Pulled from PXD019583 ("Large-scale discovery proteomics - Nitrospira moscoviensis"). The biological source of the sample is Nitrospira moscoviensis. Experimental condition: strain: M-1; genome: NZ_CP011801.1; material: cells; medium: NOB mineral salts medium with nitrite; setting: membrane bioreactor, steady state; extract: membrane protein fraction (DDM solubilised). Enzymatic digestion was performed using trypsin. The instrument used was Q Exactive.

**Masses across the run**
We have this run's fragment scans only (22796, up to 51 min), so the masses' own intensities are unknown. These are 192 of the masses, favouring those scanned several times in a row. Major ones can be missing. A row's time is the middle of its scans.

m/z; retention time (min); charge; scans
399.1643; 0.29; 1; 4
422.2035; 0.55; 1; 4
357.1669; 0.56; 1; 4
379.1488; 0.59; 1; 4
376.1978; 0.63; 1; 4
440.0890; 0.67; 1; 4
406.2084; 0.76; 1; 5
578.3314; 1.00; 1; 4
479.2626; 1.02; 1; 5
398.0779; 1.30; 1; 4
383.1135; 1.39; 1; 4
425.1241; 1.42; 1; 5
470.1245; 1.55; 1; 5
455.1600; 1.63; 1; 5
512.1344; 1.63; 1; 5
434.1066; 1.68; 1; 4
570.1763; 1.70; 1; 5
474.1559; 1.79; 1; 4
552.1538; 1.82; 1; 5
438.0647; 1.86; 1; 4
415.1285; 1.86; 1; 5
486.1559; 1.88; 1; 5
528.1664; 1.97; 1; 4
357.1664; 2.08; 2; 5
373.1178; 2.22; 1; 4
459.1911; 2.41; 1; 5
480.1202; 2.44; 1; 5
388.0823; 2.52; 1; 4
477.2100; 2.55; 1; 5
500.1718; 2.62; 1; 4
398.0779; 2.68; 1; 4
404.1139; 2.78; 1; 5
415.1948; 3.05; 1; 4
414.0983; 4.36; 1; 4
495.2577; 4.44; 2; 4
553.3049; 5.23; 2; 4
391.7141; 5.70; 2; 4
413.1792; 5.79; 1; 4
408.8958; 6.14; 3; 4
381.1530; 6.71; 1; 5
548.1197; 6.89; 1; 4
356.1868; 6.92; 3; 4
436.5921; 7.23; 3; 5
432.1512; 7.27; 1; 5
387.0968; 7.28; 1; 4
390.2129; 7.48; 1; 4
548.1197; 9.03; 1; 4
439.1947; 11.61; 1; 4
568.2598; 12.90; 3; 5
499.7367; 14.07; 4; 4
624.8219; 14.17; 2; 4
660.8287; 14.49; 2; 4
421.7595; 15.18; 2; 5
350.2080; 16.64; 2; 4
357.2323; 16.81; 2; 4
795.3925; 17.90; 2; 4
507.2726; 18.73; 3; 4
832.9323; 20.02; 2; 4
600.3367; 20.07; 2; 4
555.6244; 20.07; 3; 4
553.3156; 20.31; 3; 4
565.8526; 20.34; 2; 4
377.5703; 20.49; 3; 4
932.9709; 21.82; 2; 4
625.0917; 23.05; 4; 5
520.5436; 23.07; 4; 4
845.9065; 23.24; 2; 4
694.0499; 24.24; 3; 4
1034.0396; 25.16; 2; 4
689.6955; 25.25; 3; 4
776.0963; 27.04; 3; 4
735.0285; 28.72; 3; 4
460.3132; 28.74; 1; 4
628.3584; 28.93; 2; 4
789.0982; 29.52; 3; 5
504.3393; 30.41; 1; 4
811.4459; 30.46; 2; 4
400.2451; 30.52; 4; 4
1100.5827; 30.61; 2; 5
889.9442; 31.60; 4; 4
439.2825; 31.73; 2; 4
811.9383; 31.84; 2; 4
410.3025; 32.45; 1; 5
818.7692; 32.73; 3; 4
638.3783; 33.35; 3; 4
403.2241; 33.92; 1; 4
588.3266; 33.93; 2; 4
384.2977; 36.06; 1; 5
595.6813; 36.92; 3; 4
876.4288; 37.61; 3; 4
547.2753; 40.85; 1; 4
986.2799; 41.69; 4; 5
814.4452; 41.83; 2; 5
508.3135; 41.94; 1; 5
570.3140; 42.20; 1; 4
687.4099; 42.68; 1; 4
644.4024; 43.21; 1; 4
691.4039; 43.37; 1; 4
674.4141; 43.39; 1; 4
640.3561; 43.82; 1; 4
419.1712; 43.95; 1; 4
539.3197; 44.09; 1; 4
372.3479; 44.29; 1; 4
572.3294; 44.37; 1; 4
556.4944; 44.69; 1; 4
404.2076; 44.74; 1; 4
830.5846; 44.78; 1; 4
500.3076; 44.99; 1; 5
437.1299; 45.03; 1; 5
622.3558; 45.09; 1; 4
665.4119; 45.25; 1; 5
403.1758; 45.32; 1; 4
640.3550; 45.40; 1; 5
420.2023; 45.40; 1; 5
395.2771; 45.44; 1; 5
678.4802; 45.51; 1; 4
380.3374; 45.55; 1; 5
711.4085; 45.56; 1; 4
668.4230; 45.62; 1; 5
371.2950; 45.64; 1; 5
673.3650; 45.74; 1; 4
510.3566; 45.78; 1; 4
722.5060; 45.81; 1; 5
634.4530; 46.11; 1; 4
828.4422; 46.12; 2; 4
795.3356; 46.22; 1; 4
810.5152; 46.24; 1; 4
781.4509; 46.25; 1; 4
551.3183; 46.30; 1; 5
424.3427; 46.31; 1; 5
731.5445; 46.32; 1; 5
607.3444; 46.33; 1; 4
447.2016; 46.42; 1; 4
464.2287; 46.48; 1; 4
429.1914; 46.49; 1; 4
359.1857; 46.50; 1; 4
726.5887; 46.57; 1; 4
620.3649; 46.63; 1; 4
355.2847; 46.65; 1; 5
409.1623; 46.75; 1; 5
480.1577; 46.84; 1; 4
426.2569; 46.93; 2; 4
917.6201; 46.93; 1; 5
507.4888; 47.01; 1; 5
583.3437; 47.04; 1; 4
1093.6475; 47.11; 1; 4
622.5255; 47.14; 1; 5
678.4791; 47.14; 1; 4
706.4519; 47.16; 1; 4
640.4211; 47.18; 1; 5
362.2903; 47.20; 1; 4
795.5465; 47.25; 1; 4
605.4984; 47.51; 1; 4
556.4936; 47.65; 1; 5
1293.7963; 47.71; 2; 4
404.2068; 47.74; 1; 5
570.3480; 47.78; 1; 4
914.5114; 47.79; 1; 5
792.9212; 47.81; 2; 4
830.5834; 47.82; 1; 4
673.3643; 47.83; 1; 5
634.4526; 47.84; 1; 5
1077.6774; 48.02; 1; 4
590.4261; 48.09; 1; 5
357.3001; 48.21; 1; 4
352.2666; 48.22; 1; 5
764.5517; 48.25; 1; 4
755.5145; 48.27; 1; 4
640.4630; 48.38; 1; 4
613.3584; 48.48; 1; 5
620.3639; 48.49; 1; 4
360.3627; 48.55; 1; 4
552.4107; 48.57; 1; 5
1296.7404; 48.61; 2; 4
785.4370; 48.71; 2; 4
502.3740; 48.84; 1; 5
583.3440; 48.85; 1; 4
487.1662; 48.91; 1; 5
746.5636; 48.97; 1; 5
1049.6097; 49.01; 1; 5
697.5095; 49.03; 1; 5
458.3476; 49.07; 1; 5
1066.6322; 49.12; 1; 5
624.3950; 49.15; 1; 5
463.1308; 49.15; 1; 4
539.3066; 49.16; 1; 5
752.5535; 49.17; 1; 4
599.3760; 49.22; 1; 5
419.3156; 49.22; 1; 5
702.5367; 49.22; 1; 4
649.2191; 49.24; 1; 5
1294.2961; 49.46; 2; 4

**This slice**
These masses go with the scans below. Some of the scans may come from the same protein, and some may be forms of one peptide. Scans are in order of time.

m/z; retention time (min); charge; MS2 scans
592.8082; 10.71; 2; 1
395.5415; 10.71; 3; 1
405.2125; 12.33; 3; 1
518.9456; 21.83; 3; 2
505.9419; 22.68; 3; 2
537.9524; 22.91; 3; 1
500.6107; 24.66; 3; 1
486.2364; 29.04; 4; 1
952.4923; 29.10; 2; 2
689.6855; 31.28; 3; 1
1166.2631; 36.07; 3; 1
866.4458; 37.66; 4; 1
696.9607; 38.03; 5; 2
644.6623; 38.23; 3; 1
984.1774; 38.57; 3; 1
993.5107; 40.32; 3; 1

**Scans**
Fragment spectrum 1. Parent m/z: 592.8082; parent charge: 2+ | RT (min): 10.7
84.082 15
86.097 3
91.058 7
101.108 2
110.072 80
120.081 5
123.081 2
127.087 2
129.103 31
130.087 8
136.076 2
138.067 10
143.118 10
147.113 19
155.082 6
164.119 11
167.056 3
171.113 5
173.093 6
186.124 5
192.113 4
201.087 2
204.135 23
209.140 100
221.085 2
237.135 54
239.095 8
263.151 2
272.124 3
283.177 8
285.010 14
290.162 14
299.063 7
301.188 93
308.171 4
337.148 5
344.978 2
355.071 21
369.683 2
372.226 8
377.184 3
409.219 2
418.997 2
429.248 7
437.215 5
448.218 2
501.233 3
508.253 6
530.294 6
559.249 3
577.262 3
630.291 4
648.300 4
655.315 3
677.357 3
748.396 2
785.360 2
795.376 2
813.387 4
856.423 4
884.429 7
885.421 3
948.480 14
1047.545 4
Peak labels: 84.082 [imm(K-NH3)] | 101.108 [imm(K)] | 110.072 [imm(H)] | 120.081 [imm(F)] | 127.087 [PG-CO internal] | 129.103 [y1-H2O] | 130.087 [y1-NH3] | 143.118 [VA-CO internal] | 147.113 [y1] | 155.082 [PG internal] | 171.113 [VA internal] | 173.093 [AE-CO internal] | 186.124 [y2-H2O] | 201.087 [AE internal] | 204.135 [y2] | 209.140 [a2] | 237.135 [b2] | 272.124 [AEA internal] | 283.177 [y3-H2O] | 290.162 [b3-H2O] | 301.188 [y3] | 308.171 [b3] | 369.683 [b7-H2O^2+] | 372.226 [y4] | 377.184 [AFTG internal] | 409.219 [a4] | 429.248 [y5] | 437.215 [b4] | 508.253 [b5] | 530.294 [y6] | 655.315 [b6] | 677.357 [y7] | 748.396 [y8] | 795.376 [b8-H2O] | 813.387 [b8] | 884.429 [b9] | 948.480 [y10] | 1047.545 [y11]
Match: HVAEAFTGAPGK
Conf.: 99%
Source protein: ATP synthase subunit beta (atpD, A0A0K2G7Z8)

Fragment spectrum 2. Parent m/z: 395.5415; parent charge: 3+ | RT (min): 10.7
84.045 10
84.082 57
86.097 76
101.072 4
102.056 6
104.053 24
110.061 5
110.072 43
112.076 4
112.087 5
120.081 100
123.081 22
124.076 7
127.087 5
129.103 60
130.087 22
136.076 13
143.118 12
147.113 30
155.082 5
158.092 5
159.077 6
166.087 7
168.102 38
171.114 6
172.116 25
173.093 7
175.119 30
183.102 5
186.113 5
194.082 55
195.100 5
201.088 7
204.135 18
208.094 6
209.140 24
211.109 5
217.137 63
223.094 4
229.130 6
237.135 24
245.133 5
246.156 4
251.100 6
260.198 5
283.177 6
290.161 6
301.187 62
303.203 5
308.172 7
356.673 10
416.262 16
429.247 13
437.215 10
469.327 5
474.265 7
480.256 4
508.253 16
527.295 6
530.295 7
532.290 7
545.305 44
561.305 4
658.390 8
The same neutral mass as scan 1, at another charge and at about the same time. Shared peaks include that scan's b3, b4, b5, y1, y2, y3, y5 and y6.
Peak labels: 84.045 [imm(E-H2O)] | 84.082 [imm(K-NH3)] | 102.056 [imm(E)] | 110.072 [imm(H)] | 120.081 [imm(F)] | 129.103 [y1-H2O] | 130.087 [y1-NH3] | 147.113 [y1] | 204.135 [y2] | 209.140 [a2] | 237.135 [b2] | 283.177 [y3-H2O] | 290.161 [b3-H2O] | 301.187 [y3] | 308.172 [b3] | 429.247 [y5] | 437.215 [b4] | 480.256 [a5] | 508.253 [b5] | 530.295 [y6]
Match: HVAEAFTGAPGK
Conf.: 99%
Source protein: ATP synthase subunit beta (atpD, A0A0K2G7Z8)

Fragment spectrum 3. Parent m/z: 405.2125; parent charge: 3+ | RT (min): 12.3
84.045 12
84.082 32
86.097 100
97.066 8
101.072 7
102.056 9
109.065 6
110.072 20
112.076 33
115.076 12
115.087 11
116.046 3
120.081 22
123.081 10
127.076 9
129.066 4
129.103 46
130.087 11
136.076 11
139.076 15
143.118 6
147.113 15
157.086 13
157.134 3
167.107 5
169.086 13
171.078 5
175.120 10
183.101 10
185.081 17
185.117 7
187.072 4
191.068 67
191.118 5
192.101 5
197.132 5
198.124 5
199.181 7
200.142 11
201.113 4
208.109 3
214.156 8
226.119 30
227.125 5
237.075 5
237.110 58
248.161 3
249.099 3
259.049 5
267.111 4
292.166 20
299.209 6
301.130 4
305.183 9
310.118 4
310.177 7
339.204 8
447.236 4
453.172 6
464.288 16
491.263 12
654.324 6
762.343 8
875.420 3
Peak labels: 84.045 [imm(E-H2O)] | 84.082 [imm(K-NH3)] | 86.097 [imm(L/I)] | 101.072 [imm(Q)] | 102.056 [imm(E)] | 110.072 [imm(H)] | 129.103 [y1-H2O] | 130.087 [y1-NH3] | 136.076 [imm(Y)] | 147.113 [y1] | 198.124 [a2] | 208.109 [b2-H2O] | 226.119 [b2] | 292.166 [y2-H2O] | 310.177 [y2] | 339.204 [b3] | 447.236 [y3] | 453.172 [GEEH internal] | 762.343 [y6] | 875.420 [y7]
Match: PQIIGEEHYK
Conf.: 85%
Other candidates: something else (15%)
Source protein: ATP synthase subunit beta (atpD, A0A0K2G7Z8)

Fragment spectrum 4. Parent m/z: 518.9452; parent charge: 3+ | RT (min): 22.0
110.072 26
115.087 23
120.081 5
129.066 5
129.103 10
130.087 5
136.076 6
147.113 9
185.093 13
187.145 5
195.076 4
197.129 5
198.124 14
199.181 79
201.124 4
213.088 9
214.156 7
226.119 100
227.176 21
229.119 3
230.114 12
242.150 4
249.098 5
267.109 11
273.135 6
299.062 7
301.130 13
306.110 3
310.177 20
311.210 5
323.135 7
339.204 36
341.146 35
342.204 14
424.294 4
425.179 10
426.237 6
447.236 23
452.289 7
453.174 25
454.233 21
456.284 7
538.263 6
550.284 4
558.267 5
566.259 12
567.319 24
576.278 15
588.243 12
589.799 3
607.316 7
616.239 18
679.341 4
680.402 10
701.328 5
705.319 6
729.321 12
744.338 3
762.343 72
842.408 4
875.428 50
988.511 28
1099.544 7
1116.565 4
Relative to scan 3, this peptide measures about 341.20 Da heavier. Recurring here: scan 3's y1, y2, y3, y6 and y7. Moved by the same mass: scan 3's b2 to 567.319 (b5 here), b3 to 680.402 (b6 here).
Peak labels: 110.072 [imm(H)] | 129.103 [y1-H2O] | 130.087 [y1-NH3] | 136.076 [imm(Y)] | 147.113 [y1] | 185.093 [DP-CO internal] | 198.124 [PQ-CO internal] | 199.181 [a2] | 201.124 [LD-CO internal] | 213.088 [DP internal] | 214.156 [QI-CO internal] | 226.119 [PQ internal] | 227.176 [b2] | 229.119 [LD internal] | 242.150 [QI internal] | 249.098 [EH-H2O internal] | 267.109 [EH internal] | 273.135 [HY-CO internal] | 301.130 [HY internal] | 310.177 [y2] | 339.204 [PQI internal] | 341.146 [DPQ internal] | 342.204 [b3] | 447.236 [y3] | 452.289 [PQII internal] | 453.174 [GEEH internal] | 454.233 [LDPQ internal] | 550.284 [b5-NH3] | 558.267 [y4-H2O] | 567.319 [b5] | 576.278 [y4] | 607.316 [y10^2+] | 680.402 [b6] | 705.319 [y5] | 744.338 [y6-H2O] | 762.343 [y6] | 875.428 [y7] | 988.511 [y8] | 1099.544 [y9-NH3] | 1116.565 [y9]
Match: ILDPQIIGEEHYK
Conf.: 99%
Source protein: ATP synthase subunit beta (atpD, A0A0K2G7Z8)

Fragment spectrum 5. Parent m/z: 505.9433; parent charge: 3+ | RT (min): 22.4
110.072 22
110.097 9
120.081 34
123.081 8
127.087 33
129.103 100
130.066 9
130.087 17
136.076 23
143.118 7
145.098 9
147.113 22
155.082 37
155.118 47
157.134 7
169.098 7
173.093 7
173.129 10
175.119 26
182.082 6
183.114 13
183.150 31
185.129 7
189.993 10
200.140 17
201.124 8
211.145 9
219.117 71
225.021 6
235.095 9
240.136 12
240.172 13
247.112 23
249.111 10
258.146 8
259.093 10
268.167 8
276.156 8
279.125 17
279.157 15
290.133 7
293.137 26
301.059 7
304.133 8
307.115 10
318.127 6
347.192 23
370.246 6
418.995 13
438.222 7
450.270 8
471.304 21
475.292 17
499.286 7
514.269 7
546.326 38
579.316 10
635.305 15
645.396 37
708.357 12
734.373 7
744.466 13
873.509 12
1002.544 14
Peak labels: 129.103 [y1-H2O] | 130.066 [y2-NH3^2+] | 130.087 [y1-NH3] | 147.113 [y1] | 183.114 [b2-CH4SO] | 219.117 [a2] | 240.136 [b3-CH4SO] | 247.112 [b2] | 258.146 [y2-H2O] | 268.167 [GPI internal] | 276.156 [y2] | 304.133 [b3] | 347.192 [y3] | 370.246 [VAKA internal] | 450.270 [b5-CH4SO] | 475.292 [y4] | 514.269 [b5] | 546.326 [y5] | 579.316 [b6-CH4SO] | 645.396 [y6] | 708.357 [b7-CH4SO] | 744.466 [y7] | 873.509 [y8] | 1002.544 [y9]
Match: M(+15.99)VGPIEEVVAKAEK
Conf.: 99%
Source protein: ATP synthase subunit beta (atpD, A0A0K2G7Z8)

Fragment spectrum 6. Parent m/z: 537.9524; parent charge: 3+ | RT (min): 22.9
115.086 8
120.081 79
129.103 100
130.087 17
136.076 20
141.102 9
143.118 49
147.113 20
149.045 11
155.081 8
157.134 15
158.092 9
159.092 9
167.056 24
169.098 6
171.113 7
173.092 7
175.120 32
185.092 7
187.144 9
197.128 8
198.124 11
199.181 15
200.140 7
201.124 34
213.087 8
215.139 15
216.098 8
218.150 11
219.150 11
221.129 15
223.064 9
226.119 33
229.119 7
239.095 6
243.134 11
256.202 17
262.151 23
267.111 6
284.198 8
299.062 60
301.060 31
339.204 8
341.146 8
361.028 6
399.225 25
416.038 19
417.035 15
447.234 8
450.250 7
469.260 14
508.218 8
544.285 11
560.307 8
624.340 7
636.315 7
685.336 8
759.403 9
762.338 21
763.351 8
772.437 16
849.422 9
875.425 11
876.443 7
Relative to scan 4, the neutral mass is about 57.02 Da heavier. The peaks in common include that scan's y1, y3, y6 and y7. Shifted by that mass: scan 4's b2 to 284.198, b3 to 399.225, b5 to 624.340.
Peak labels: 129.103 [y1-H2O] | 130.087 [y1-NH3] | 136.076 [imm(Y)] | 143.118 [a1] | 147.113 [y1] | 171.113 [b1] | 256.202 [a2] | 284.198 [b2] | 339.204 [PQI internal] | 341.146 [DPQ internal] | 399.225 [b3] | 447.234 [y3] | 624.340 [b5] | 762.338 [y6] | 875.425 [y7]
Match: (+57.02)-ILDPQIIGEEHYK
Conf.: 75%
Other candidates: something else (25%)
Source protein: ATP synthase subunit beta (atpD, A0A0K2G7Z8), if the peptide is right

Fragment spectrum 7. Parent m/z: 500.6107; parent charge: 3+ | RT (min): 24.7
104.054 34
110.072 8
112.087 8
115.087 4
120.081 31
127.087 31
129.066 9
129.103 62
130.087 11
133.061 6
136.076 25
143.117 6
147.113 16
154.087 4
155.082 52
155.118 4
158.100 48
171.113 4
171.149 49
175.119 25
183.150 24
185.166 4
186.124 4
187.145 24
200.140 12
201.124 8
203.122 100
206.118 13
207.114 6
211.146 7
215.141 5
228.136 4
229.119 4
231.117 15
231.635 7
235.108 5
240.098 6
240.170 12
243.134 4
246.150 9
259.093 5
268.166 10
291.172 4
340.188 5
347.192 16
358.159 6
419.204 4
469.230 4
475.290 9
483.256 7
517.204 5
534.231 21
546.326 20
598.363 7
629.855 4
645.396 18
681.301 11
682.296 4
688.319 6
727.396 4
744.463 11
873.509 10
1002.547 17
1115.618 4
Relative to scan 5, this peptide measures about 16.00 Da lighter. Shared peaks include scan 5's y1, y3, y4, y5, y6, y7, y8 and y9. Moved by the same mass: scan 5's b2 to 231.117.
Peak labels: 104.054 [imm(M)] | 129.103 [y1-H2O] | 130.087 [y1-NH3] | 147.113 [y1] | 203.122 [a2] | 231.117 [b2] | 268.166 [GPI internal] | 340.188 [PIE internal] | 347.192 [y3] | 358.159 [EEV internal] | 469.230 [PIEE internal] | 475.290 [y4] | 546.326 [y5] | 645.396 [y6] | 744.463 [y7] | 873.509 [y8] | 1002.547 [y9] | 1115.618 [y10]
Match: MVGPIEEVVAKAEK
Conf.: 99%
Source protein: ATP synthase subunit beta (atpD, A0A0K2G7Z8)

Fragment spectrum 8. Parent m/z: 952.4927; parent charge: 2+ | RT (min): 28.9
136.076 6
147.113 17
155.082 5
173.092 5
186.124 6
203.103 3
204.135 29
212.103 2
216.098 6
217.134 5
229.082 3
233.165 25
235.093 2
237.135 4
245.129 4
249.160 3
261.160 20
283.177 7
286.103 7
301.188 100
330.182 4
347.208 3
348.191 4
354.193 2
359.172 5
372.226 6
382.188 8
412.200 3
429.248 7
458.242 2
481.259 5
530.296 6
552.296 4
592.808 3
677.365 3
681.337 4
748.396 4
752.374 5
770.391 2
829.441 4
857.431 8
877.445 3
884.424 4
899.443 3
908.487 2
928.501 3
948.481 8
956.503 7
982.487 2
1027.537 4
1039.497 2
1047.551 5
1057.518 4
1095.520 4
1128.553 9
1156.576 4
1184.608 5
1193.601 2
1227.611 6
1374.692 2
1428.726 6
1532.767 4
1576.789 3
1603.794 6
Compared with scan 2, this peptide measures about 719.37 Da heavier. Shared peaks include that scan's y1, y2, y3, y5 and y6. Moved by the same mass: scan 2's b2 to 956.503 (b8 here), b3 to 1027.537 (b9 here), b4 to 1156.576 (b10 here), b5 to 1227.611 (b11 here).
Peak labels: 147.113 [y1] | 155.082 [PG internal] | 186.124 [y2-H2O] | 204.135 [y2] | 216.098 [SQ internal] | 217.134 [PF-CO internal] | 233.165 [a2] | 237.135 [HV internal] | 245.129 [PF internal] | 261.160 [b2] | 283.177 [y3-H2O] | 301.188 [y3] | 330.182 [b3-H2O] | 348.191 [b3] | 372.226 [y4] | 382.188 [PFH internal] | 429.248 [y5] | 458.242 [b4-H2O] | 481.259 [PFHV internal] | 530.296 [y6] | 552.296 [PFHVA internal] | 592.808 [y12^2+] | 677.365 [y7] | 681.337 [PFHVAE internal] | 748.396 [y8] | 770.391 [y15-NH3^2+] | 829.441 [a7] | 857.431 [b7] | 877.445 [y9] | 928.501 [a8] | 948.481 [y10] | 956.503 [b8] | 1027.537 [b9] | 1047.551 [y11] | 1156.576 [b10] | 1184.608 [y12] | 1227.611 [b11] | 1374.692 [b12] | 1428.726 [y14] | 1532.767 [b14] | 1603.794 [b15]
Match: FLSQPFHVAEAFTGAPGK
Conf.: 99%
Source protein: ATP synthase subunit beta (atpD, A0A0K2G7Z8)

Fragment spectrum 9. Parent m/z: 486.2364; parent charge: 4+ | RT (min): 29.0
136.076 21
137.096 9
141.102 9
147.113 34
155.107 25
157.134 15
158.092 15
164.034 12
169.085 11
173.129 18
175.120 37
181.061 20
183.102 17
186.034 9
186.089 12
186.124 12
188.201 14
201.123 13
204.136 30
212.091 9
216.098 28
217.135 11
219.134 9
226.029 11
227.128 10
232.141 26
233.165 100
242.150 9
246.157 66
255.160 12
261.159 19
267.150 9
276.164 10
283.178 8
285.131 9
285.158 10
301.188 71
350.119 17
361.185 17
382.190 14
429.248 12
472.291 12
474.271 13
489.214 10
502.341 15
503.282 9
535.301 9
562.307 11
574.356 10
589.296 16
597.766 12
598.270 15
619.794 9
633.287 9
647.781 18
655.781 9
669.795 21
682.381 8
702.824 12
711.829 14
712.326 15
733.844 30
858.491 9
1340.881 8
Peak labels: 147.113 [y1] | 186.124 [y2-H2O] | 204.136 [y2] | 233.165 [a2] | 261.159 [b2] | 283.178 [y3-H2O] | 301.188 [y3] | 382.190 [PFH internal] | 429.248 [y5] | 597.766 [b10^2+] | 598.270 [b10^2+ 13C] | 633.287 [b11^2+] | 733.844 [y14^2+]
Match: FLSQPFHVAEAFTGAPGK plus a calcium ion in place of two protons (+37.947 Da), site not determined
Conf.: 40%
Other candidates: something else (60%)
Source protein: ATP synthase subunit beta (atpD, A0A0K2G7Z8), if the peptide is right

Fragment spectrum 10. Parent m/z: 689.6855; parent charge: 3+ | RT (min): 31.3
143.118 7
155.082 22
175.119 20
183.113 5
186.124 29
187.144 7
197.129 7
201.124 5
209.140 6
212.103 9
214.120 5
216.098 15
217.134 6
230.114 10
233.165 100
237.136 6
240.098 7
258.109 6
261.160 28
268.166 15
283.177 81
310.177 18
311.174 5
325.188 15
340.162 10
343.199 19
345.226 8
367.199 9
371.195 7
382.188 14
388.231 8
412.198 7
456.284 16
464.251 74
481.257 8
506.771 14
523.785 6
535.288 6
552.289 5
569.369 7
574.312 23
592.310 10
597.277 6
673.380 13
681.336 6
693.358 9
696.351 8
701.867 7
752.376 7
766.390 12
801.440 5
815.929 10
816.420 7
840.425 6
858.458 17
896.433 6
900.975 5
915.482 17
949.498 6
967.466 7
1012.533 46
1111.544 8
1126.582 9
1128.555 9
Compared with scan 8, the neutral mass is about 163.06 Da heavier. Shared peaks include that scan's b2. Shifted by that mass: that scan's y1 to 310.177 (y2 here), y2 to 367.199 (y3 here), y3 to 464.251 (y4 here), y4 to 535.288 (y5 here), y5 to 592.310 (y6 here).
Peak labels: 212.103 [TGA-H2O internal] | 230.114 [TGA internal] | 233.165 [a2] | 261.160 [b2] | 283.177 [PGK internal] | 310.177 [y2] | 367.199 [y3] | 371.195 [VAEA internal] | 382.188 [PFH internal] | 464.251 [y4] | 481.257 [PFHV internal] | 535.288 [y5] | 592.310 [y6] | 681.336 [PFHVAE internal] | 693.358 [y7] | 840.425 [y8] | 1111.544 [y11]
Match: FLSQPFHVAEAFTGAPGKY
Conf.: 99%
Source protein: ATP synthase subunit beta (atpD, A0A0K2G7Z8)

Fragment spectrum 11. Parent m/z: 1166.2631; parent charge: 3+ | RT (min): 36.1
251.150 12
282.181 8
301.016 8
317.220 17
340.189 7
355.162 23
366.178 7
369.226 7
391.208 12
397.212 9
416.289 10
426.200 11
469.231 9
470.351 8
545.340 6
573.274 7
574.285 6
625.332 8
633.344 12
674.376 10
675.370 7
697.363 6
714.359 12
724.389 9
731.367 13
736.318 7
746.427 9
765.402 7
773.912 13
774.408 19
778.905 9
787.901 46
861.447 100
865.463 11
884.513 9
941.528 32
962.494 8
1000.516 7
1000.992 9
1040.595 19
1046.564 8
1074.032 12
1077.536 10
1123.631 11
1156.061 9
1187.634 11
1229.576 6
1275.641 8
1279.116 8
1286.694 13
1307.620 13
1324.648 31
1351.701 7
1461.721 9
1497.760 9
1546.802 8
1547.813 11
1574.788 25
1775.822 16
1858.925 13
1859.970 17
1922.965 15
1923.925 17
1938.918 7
Peak labels: 251.150 [HL internal] | 317.220 [y3] | 340.189 [LPE internal] | 355.162 [PEQ internal] | 366.178 [DHL internal] | 391.208 [b3] | 416.289 [y4] | 426.200 [PEQA internal] | 469.231 [PIEE internal] | 633.344 [b5] | 674.376 [y6] | 731.367 [b12^2+] | 746.427 [b6] | 778.905 [b13-H2O^2+] | 787.901 [b13^2+] | 861.447 [b7] | 884.513 [y8] | 941.528 [y9] | 1000.516 [b17^2+] | 1040.595 [y10] | 1046.564 [b9] | 1074.032 [b18^2+] | 1123.631 [y11-CH4SO] | 1187.634 [y11] | 1286.694 [y12-CH4SO] | 1307.620 [b11-NH3] | 1324.648 [b11] | 1461.721 [b12] | 1497.760 [y13] | 1546.802 [a13] | 1547.813 [a13 13C] | 1574.788 [b13] | 1922.965 [y17]
Match: SFREILDGKYDHLPEQAFYM(+15.99)VGPIEEVVAK
Conf.: 90%
Source protein: ATP synthase subunit beta (atpD, A0A0K2G7Z8)

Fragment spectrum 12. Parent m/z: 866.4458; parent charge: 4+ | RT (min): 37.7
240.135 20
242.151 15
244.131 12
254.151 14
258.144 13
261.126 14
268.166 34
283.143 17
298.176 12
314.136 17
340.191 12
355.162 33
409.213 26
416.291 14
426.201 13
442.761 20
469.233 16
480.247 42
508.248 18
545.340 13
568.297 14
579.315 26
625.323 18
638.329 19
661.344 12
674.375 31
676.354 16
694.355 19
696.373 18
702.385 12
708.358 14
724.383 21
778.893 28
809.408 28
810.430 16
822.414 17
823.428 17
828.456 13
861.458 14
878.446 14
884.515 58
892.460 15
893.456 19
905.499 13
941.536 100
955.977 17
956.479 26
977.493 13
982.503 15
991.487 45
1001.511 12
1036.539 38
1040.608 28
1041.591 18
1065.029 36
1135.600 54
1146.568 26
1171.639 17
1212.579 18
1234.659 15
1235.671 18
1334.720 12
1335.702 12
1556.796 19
Peak labels: 254.151 [VGP internal] | 268.166 [GPI internal] | 340.191 [LPE internal] | 355.162 [PEQ internal] | 416.291 [y4] | 426.201 [PEQA internal] | 442.761 [y8^2+] | 469.233 [PIEE internal] | 545.340 [y5] | 568.297 [PIEEV internal] | 661.344 [b17^3+] | 674.375 [y6] | 778.893 [b13^2+] | 861.458 [b7] | 884.515 [y8] | 941.536 [y9] | 955.977 [b16^2+] | 956.479 [b16^2+ 13C] | 982.503 [b17-H2O^2+] | 991.487 [b17^2+] | 1001.511 [y18-H2O^2+] | 1040.608 [y10] | 1065.029 [b18^2+] | 1146.568 [b19^2+] | 1171.639 [y11] | 1334.720 [y12] | 1556.796 [b13]
Match: SFREILDGKYD(-18.01)HLPEQAFYMVGPIEEVVAK
Conf.: 30%
Other candidates: something else (70%)
Source protein: ATP synthase subunit beta (atpD, A0A0K2G7Z8), if the peptide is right

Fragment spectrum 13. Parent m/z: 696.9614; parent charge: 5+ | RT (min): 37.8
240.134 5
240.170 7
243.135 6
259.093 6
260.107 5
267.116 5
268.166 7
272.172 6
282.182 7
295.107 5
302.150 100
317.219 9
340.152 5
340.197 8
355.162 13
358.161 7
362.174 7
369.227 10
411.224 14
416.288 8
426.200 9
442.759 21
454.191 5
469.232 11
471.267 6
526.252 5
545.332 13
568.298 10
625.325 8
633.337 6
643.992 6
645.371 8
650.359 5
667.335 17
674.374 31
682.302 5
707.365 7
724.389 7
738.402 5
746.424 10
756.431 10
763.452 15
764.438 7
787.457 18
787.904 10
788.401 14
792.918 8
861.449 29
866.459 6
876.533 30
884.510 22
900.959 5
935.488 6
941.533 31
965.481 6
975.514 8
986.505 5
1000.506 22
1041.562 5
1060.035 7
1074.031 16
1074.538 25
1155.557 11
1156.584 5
Compared with scan 11, the neutral mass is about 16.00 Da lighter. Recurring here: scan 11's b13^2+, b17^2+, b18^2+, y3, y4, y6, y8 and y9.
Peak labels: 268.166 [GPI internal] | 317.219 [y3] | 340.152 [EEV-H2O internal] | 355.162 [PEQ internal] | 358.161 [EEV internal] | 416.288 [y4] | 426.200 [PEQA internal] | 442.759 [y8^2+] | 469.232 [PIEE internal] | 471.267 [y9^2+] | 545.332 [y5] | 568.298 [PIEEV internal] | 633.337 [b5] | 667.335 [b17^3+] | 674.374 [y6] | 746.424 [b6] | 787.457 [y7] | 787.904 [b13^2+] | 788.401 [b13^2+ 13C] | 861.449 [b7] | 884.510 [y8] | 900.959 [b15^2+] | 941.533 [y9] | 1000.506 [b17^2+] | 1074.031 [b18^2+] | 1074.538 [b18^2+ 13C] | 1155.557 [b19^2+]
Match: SFREILDGKYDHLPEQAFYMVGPIEEVVAK
Conf.: 99%
Source protein: ATP synthase subunit beta (atpD, A0A0K2G7Z8)

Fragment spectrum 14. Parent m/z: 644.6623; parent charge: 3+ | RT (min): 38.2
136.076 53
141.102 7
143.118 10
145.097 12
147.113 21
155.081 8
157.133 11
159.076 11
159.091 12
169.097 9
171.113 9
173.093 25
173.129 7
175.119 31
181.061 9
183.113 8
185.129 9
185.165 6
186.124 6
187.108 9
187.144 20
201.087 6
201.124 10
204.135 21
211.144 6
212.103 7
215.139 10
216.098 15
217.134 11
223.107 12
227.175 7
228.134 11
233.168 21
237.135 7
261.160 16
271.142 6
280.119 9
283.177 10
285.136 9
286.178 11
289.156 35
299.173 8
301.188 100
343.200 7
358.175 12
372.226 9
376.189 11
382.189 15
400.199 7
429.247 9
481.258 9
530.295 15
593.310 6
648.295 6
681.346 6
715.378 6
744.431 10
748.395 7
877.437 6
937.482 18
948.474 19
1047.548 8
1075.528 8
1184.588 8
Compared with scan 8, this peptide measures about 27.99 Da heavier. The peaks in common include scan 8's y3, y4, y5, y6, y8, y9, y10 and y11. Moved by the same mass: scan 8's b2 to 289.156, b3 to 376.189, b10 to 1184.588.
Peak labels: 147.113 [y1] | 186.124 [y2-H2O] | 187.108 [y2-NH3] | 204.135 [y2] | 261.160 [a2] | 271.142 [b2-H2O] | 283.177 [y3-H2O] | 289.156 [b2] | 301.188 [y3] | 358.175 [b3-H2O] | 372.226 [y4] | 376.189 [b3] | 382.189 [PFH internal] | 429.247 [y5] | 481.258 [PFHV internal] | 530.295 [y6] | 748.395 [y8] | 877.437 [y9] | 948.474 [y10] | 1047.548 [y11] | 1184.588 [b10]
Match: (+27.99)-FLSQPFHVAEAFTGAPGK
Conf.: 85%
Other candidates: something else (15%)
Source protein: ATP synthase subunit beta (atpD, A0A0K2G7Z8)

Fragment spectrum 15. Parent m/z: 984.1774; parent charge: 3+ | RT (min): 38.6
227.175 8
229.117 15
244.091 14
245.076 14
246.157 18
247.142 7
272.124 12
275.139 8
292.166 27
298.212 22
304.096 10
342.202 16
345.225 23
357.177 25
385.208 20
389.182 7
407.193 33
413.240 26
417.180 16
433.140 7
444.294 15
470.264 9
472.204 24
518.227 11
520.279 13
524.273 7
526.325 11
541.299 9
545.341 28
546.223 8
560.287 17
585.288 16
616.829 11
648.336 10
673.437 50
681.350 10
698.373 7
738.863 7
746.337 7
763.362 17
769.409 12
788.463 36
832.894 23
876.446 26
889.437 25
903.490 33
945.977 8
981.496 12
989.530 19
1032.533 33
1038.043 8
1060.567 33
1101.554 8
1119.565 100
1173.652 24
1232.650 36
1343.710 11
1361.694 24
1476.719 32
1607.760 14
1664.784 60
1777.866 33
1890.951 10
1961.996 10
Peak labels: 227.175 [II internal] | 229.117 [DL internal] | 244.091 [QD internal] | 245.076 [DE internal] | 246.157 [y2] | 275.139 [b2-NH3] | 292.166 [b2] | 298.212 [IIA internal] | 304.096 [GMD internal] | 342.202 [DII internal] | 345.225 [y3] | 357.177 [DLQ internal] | 389.182 [b3-H2O] | 407.193 [b3] | 413.240 [DIIA internal] | 417.180 [LGMD internal] | 433.140 [GMDE internal] | 444.294 [y4] | 470.264 [LQDI internal] | 472.204 [DLQD internal] | 520.279 [b4] | 545.341 [y5] | 560.287 [y10^2+] | 616.829 [y11^2+] | 648.336 [b5] | 673.437 [y6] | 681.350 [y12^2+] | 738.863 [y13^2+] | 746.337 [b6-NH3] | 763.362 [b6] | 788.463 [y7] | 832.894 [y15^2+] | 876.446 [b7] | 889.437 [y16^2+] | 903.490 [y8] | 945.977 [y17^2+] | 981.496 [y18^2+] | 989.530 [b8] | 1032.533 [y9] | 1038.043 [y19^2+] | 1060.567 [b9] | 1101.554 [y10-H2O] | 1119.565 [y10] | 1173.652 [b10] | 1232.650 [y11] | 1361.694 [y12] | 1476.719 [y13] | 1607.760 [y14] | 1664.784 [y15] | 1777.866 [y16] | 1890.951 [y17] | 1961.996 [y18]
Match: YKDLQDIIAILGMDELSEDDKTVVAR
Conf.: 99%
Source protein: ATP synthase subunit beta (atpD, A0A0K2G7Z8)

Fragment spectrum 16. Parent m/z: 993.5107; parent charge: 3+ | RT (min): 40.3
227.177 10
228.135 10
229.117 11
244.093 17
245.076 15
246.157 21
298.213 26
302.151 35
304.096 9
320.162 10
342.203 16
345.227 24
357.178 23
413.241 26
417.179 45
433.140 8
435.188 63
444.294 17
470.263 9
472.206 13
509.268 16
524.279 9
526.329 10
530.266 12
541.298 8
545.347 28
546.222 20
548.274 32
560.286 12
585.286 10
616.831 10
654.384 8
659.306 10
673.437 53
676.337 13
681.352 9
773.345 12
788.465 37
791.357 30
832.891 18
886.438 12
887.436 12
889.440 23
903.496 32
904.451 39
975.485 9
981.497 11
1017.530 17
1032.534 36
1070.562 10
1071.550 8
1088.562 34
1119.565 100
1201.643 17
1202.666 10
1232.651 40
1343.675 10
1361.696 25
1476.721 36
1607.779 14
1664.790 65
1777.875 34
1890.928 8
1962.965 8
Relative to scan 15, this peptide measures about 28.00 Da heavier. The peaks in common include scan 15's y13, y14, y15, y15^2+, y16, y16^2+, y17 and y18^2+. Shifted by that mass: that scan's b2 to 320.162, b3 to 435.188, b4 to 548.274, b5 to 676.337, b6 to 791.357.
Peak labels: 227.177 [II internal] | 229.117 [DL internal] | 244.093 [QD internal] | 245.076 [DE internal] | 246.157 [y2] | 298.213 [IIA internal] | 302.151 [b2-H2O] | 304.096 [GMD internal] | 320.162 [b2] | 342.203 [DII internal] | 345.227 [y3] | 357.178 [DLQ internal] | 413.241 [DIIA internal] | 417.179 [b3-H2O] | 433.140 [GMDE internal] | 435.188 [b3] | 444.294 [y4] | 470.263 [LQDI internal] | 472.206 [DLQD internal] | 509.268 [b8^2+] | 530.266 [b4-H2O] | 545.347 [y5] | 548.274 [b4] | 560.286 [y10^2+] | 616.831 [y11^2+] | 659.306 [b5-NH3] | 673.437 [y6] | 676.337 [b5] | 681.352 [y12^2+] | 773.345 [b6-H2O] | 788.465 [y7] | 791.357 [b6] | 832.891 [y15^2+] | 886.438 [b7-H2O] | 887.436 [b7-H2O 13C] | 889.440 [y16^2+] | 903.496 [y8] | 904.451 [b7] | 981.497 [y18^2+] | 1017.530 [b8] | 1032.534 [y9] | 1070.562 [b9-H2O] | 1071.550 [b9-NH3] | 1088.562 [b9] | 1119.565 [y10] | 1201.643 [b10] | 1232.651 [y11] | 1343.675 [y12-H2O] | 1361.696 [y12] | 1476.721 [y13] | 1607.779 [y14] | 1664.790 [y15] | 1777.875 [y16] | 1890.928 [y17]
Match: (+27.99)-YKDLQDIIAILGMDELSEDDKTVVAR
Conf.: 90%
Source protein: ATP synthase subunit beta (atpD, A0A0K2G7Z8)

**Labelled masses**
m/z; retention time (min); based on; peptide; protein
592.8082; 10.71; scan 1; HVAEAFTGAPGK; atpD
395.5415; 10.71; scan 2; HVAEAFTGAPGK; atpD
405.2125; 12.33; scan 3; PQIIGEEHYK; atpD
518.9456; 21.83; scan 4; ILDPQIIGEEHYK; atpD
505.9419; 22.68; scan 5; M(+15.99)VGPIEEVVAKAEK; atpD
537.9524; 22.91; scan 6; (+57.02)-ILDPQIIGEEHYK (uncertain); atpD, if the peptide is right
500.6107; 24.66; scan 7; MVGPIEEVVAKAEK; atpD
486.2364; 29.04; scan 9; FLSQPFHVAEAFTGAPGK and a calcium ion in place of two protons (+37.947 Da), position not fixed by the fragments (only a guess); atpD, if the peptide is right
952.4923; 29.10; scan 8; FLSQPFHVAEAFTGAPGK; atpD
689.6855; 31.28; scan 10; FLSQPFHVAEAFTGAPGKY; atpD
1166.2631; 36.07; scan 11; SFREILDGKYDHLPEQAFYM(+15.99)VGPIEEVVAK; atpD
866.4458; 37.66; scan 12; SFREILDGKYD(-18.01)HLPEQAFYMVGPIEEVVAK (only a guess); atpD, if the peptide is right
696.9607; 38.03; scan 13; SFREILDGKYDHLPEQAFYMVGPIEEVVAK; atpD
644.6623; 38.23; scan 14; (+27.99)-FLSQPFHVAEAFTGAPGK; atpD
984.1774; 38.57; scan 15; YKDLQDIIAILGMDELSEDDKTVVAR; atpD
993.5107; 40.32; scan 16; (+27.99)-YKDLQDIIAILGMDELSEDDKTVVAR; atpD

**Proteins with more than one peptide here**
- Scans 1, 2, 3, 4, 5, 7, 8, 10, 11, 13, 14, 15 and 16: 8 peptides of ATP synthase subunit beta (atpD, A0A0K2G7Z8). These scans cover residues 360-372, 384-409, 416-434 and 443-475 of its 480 residues. Scans 6, 9 and 12 may belong here too.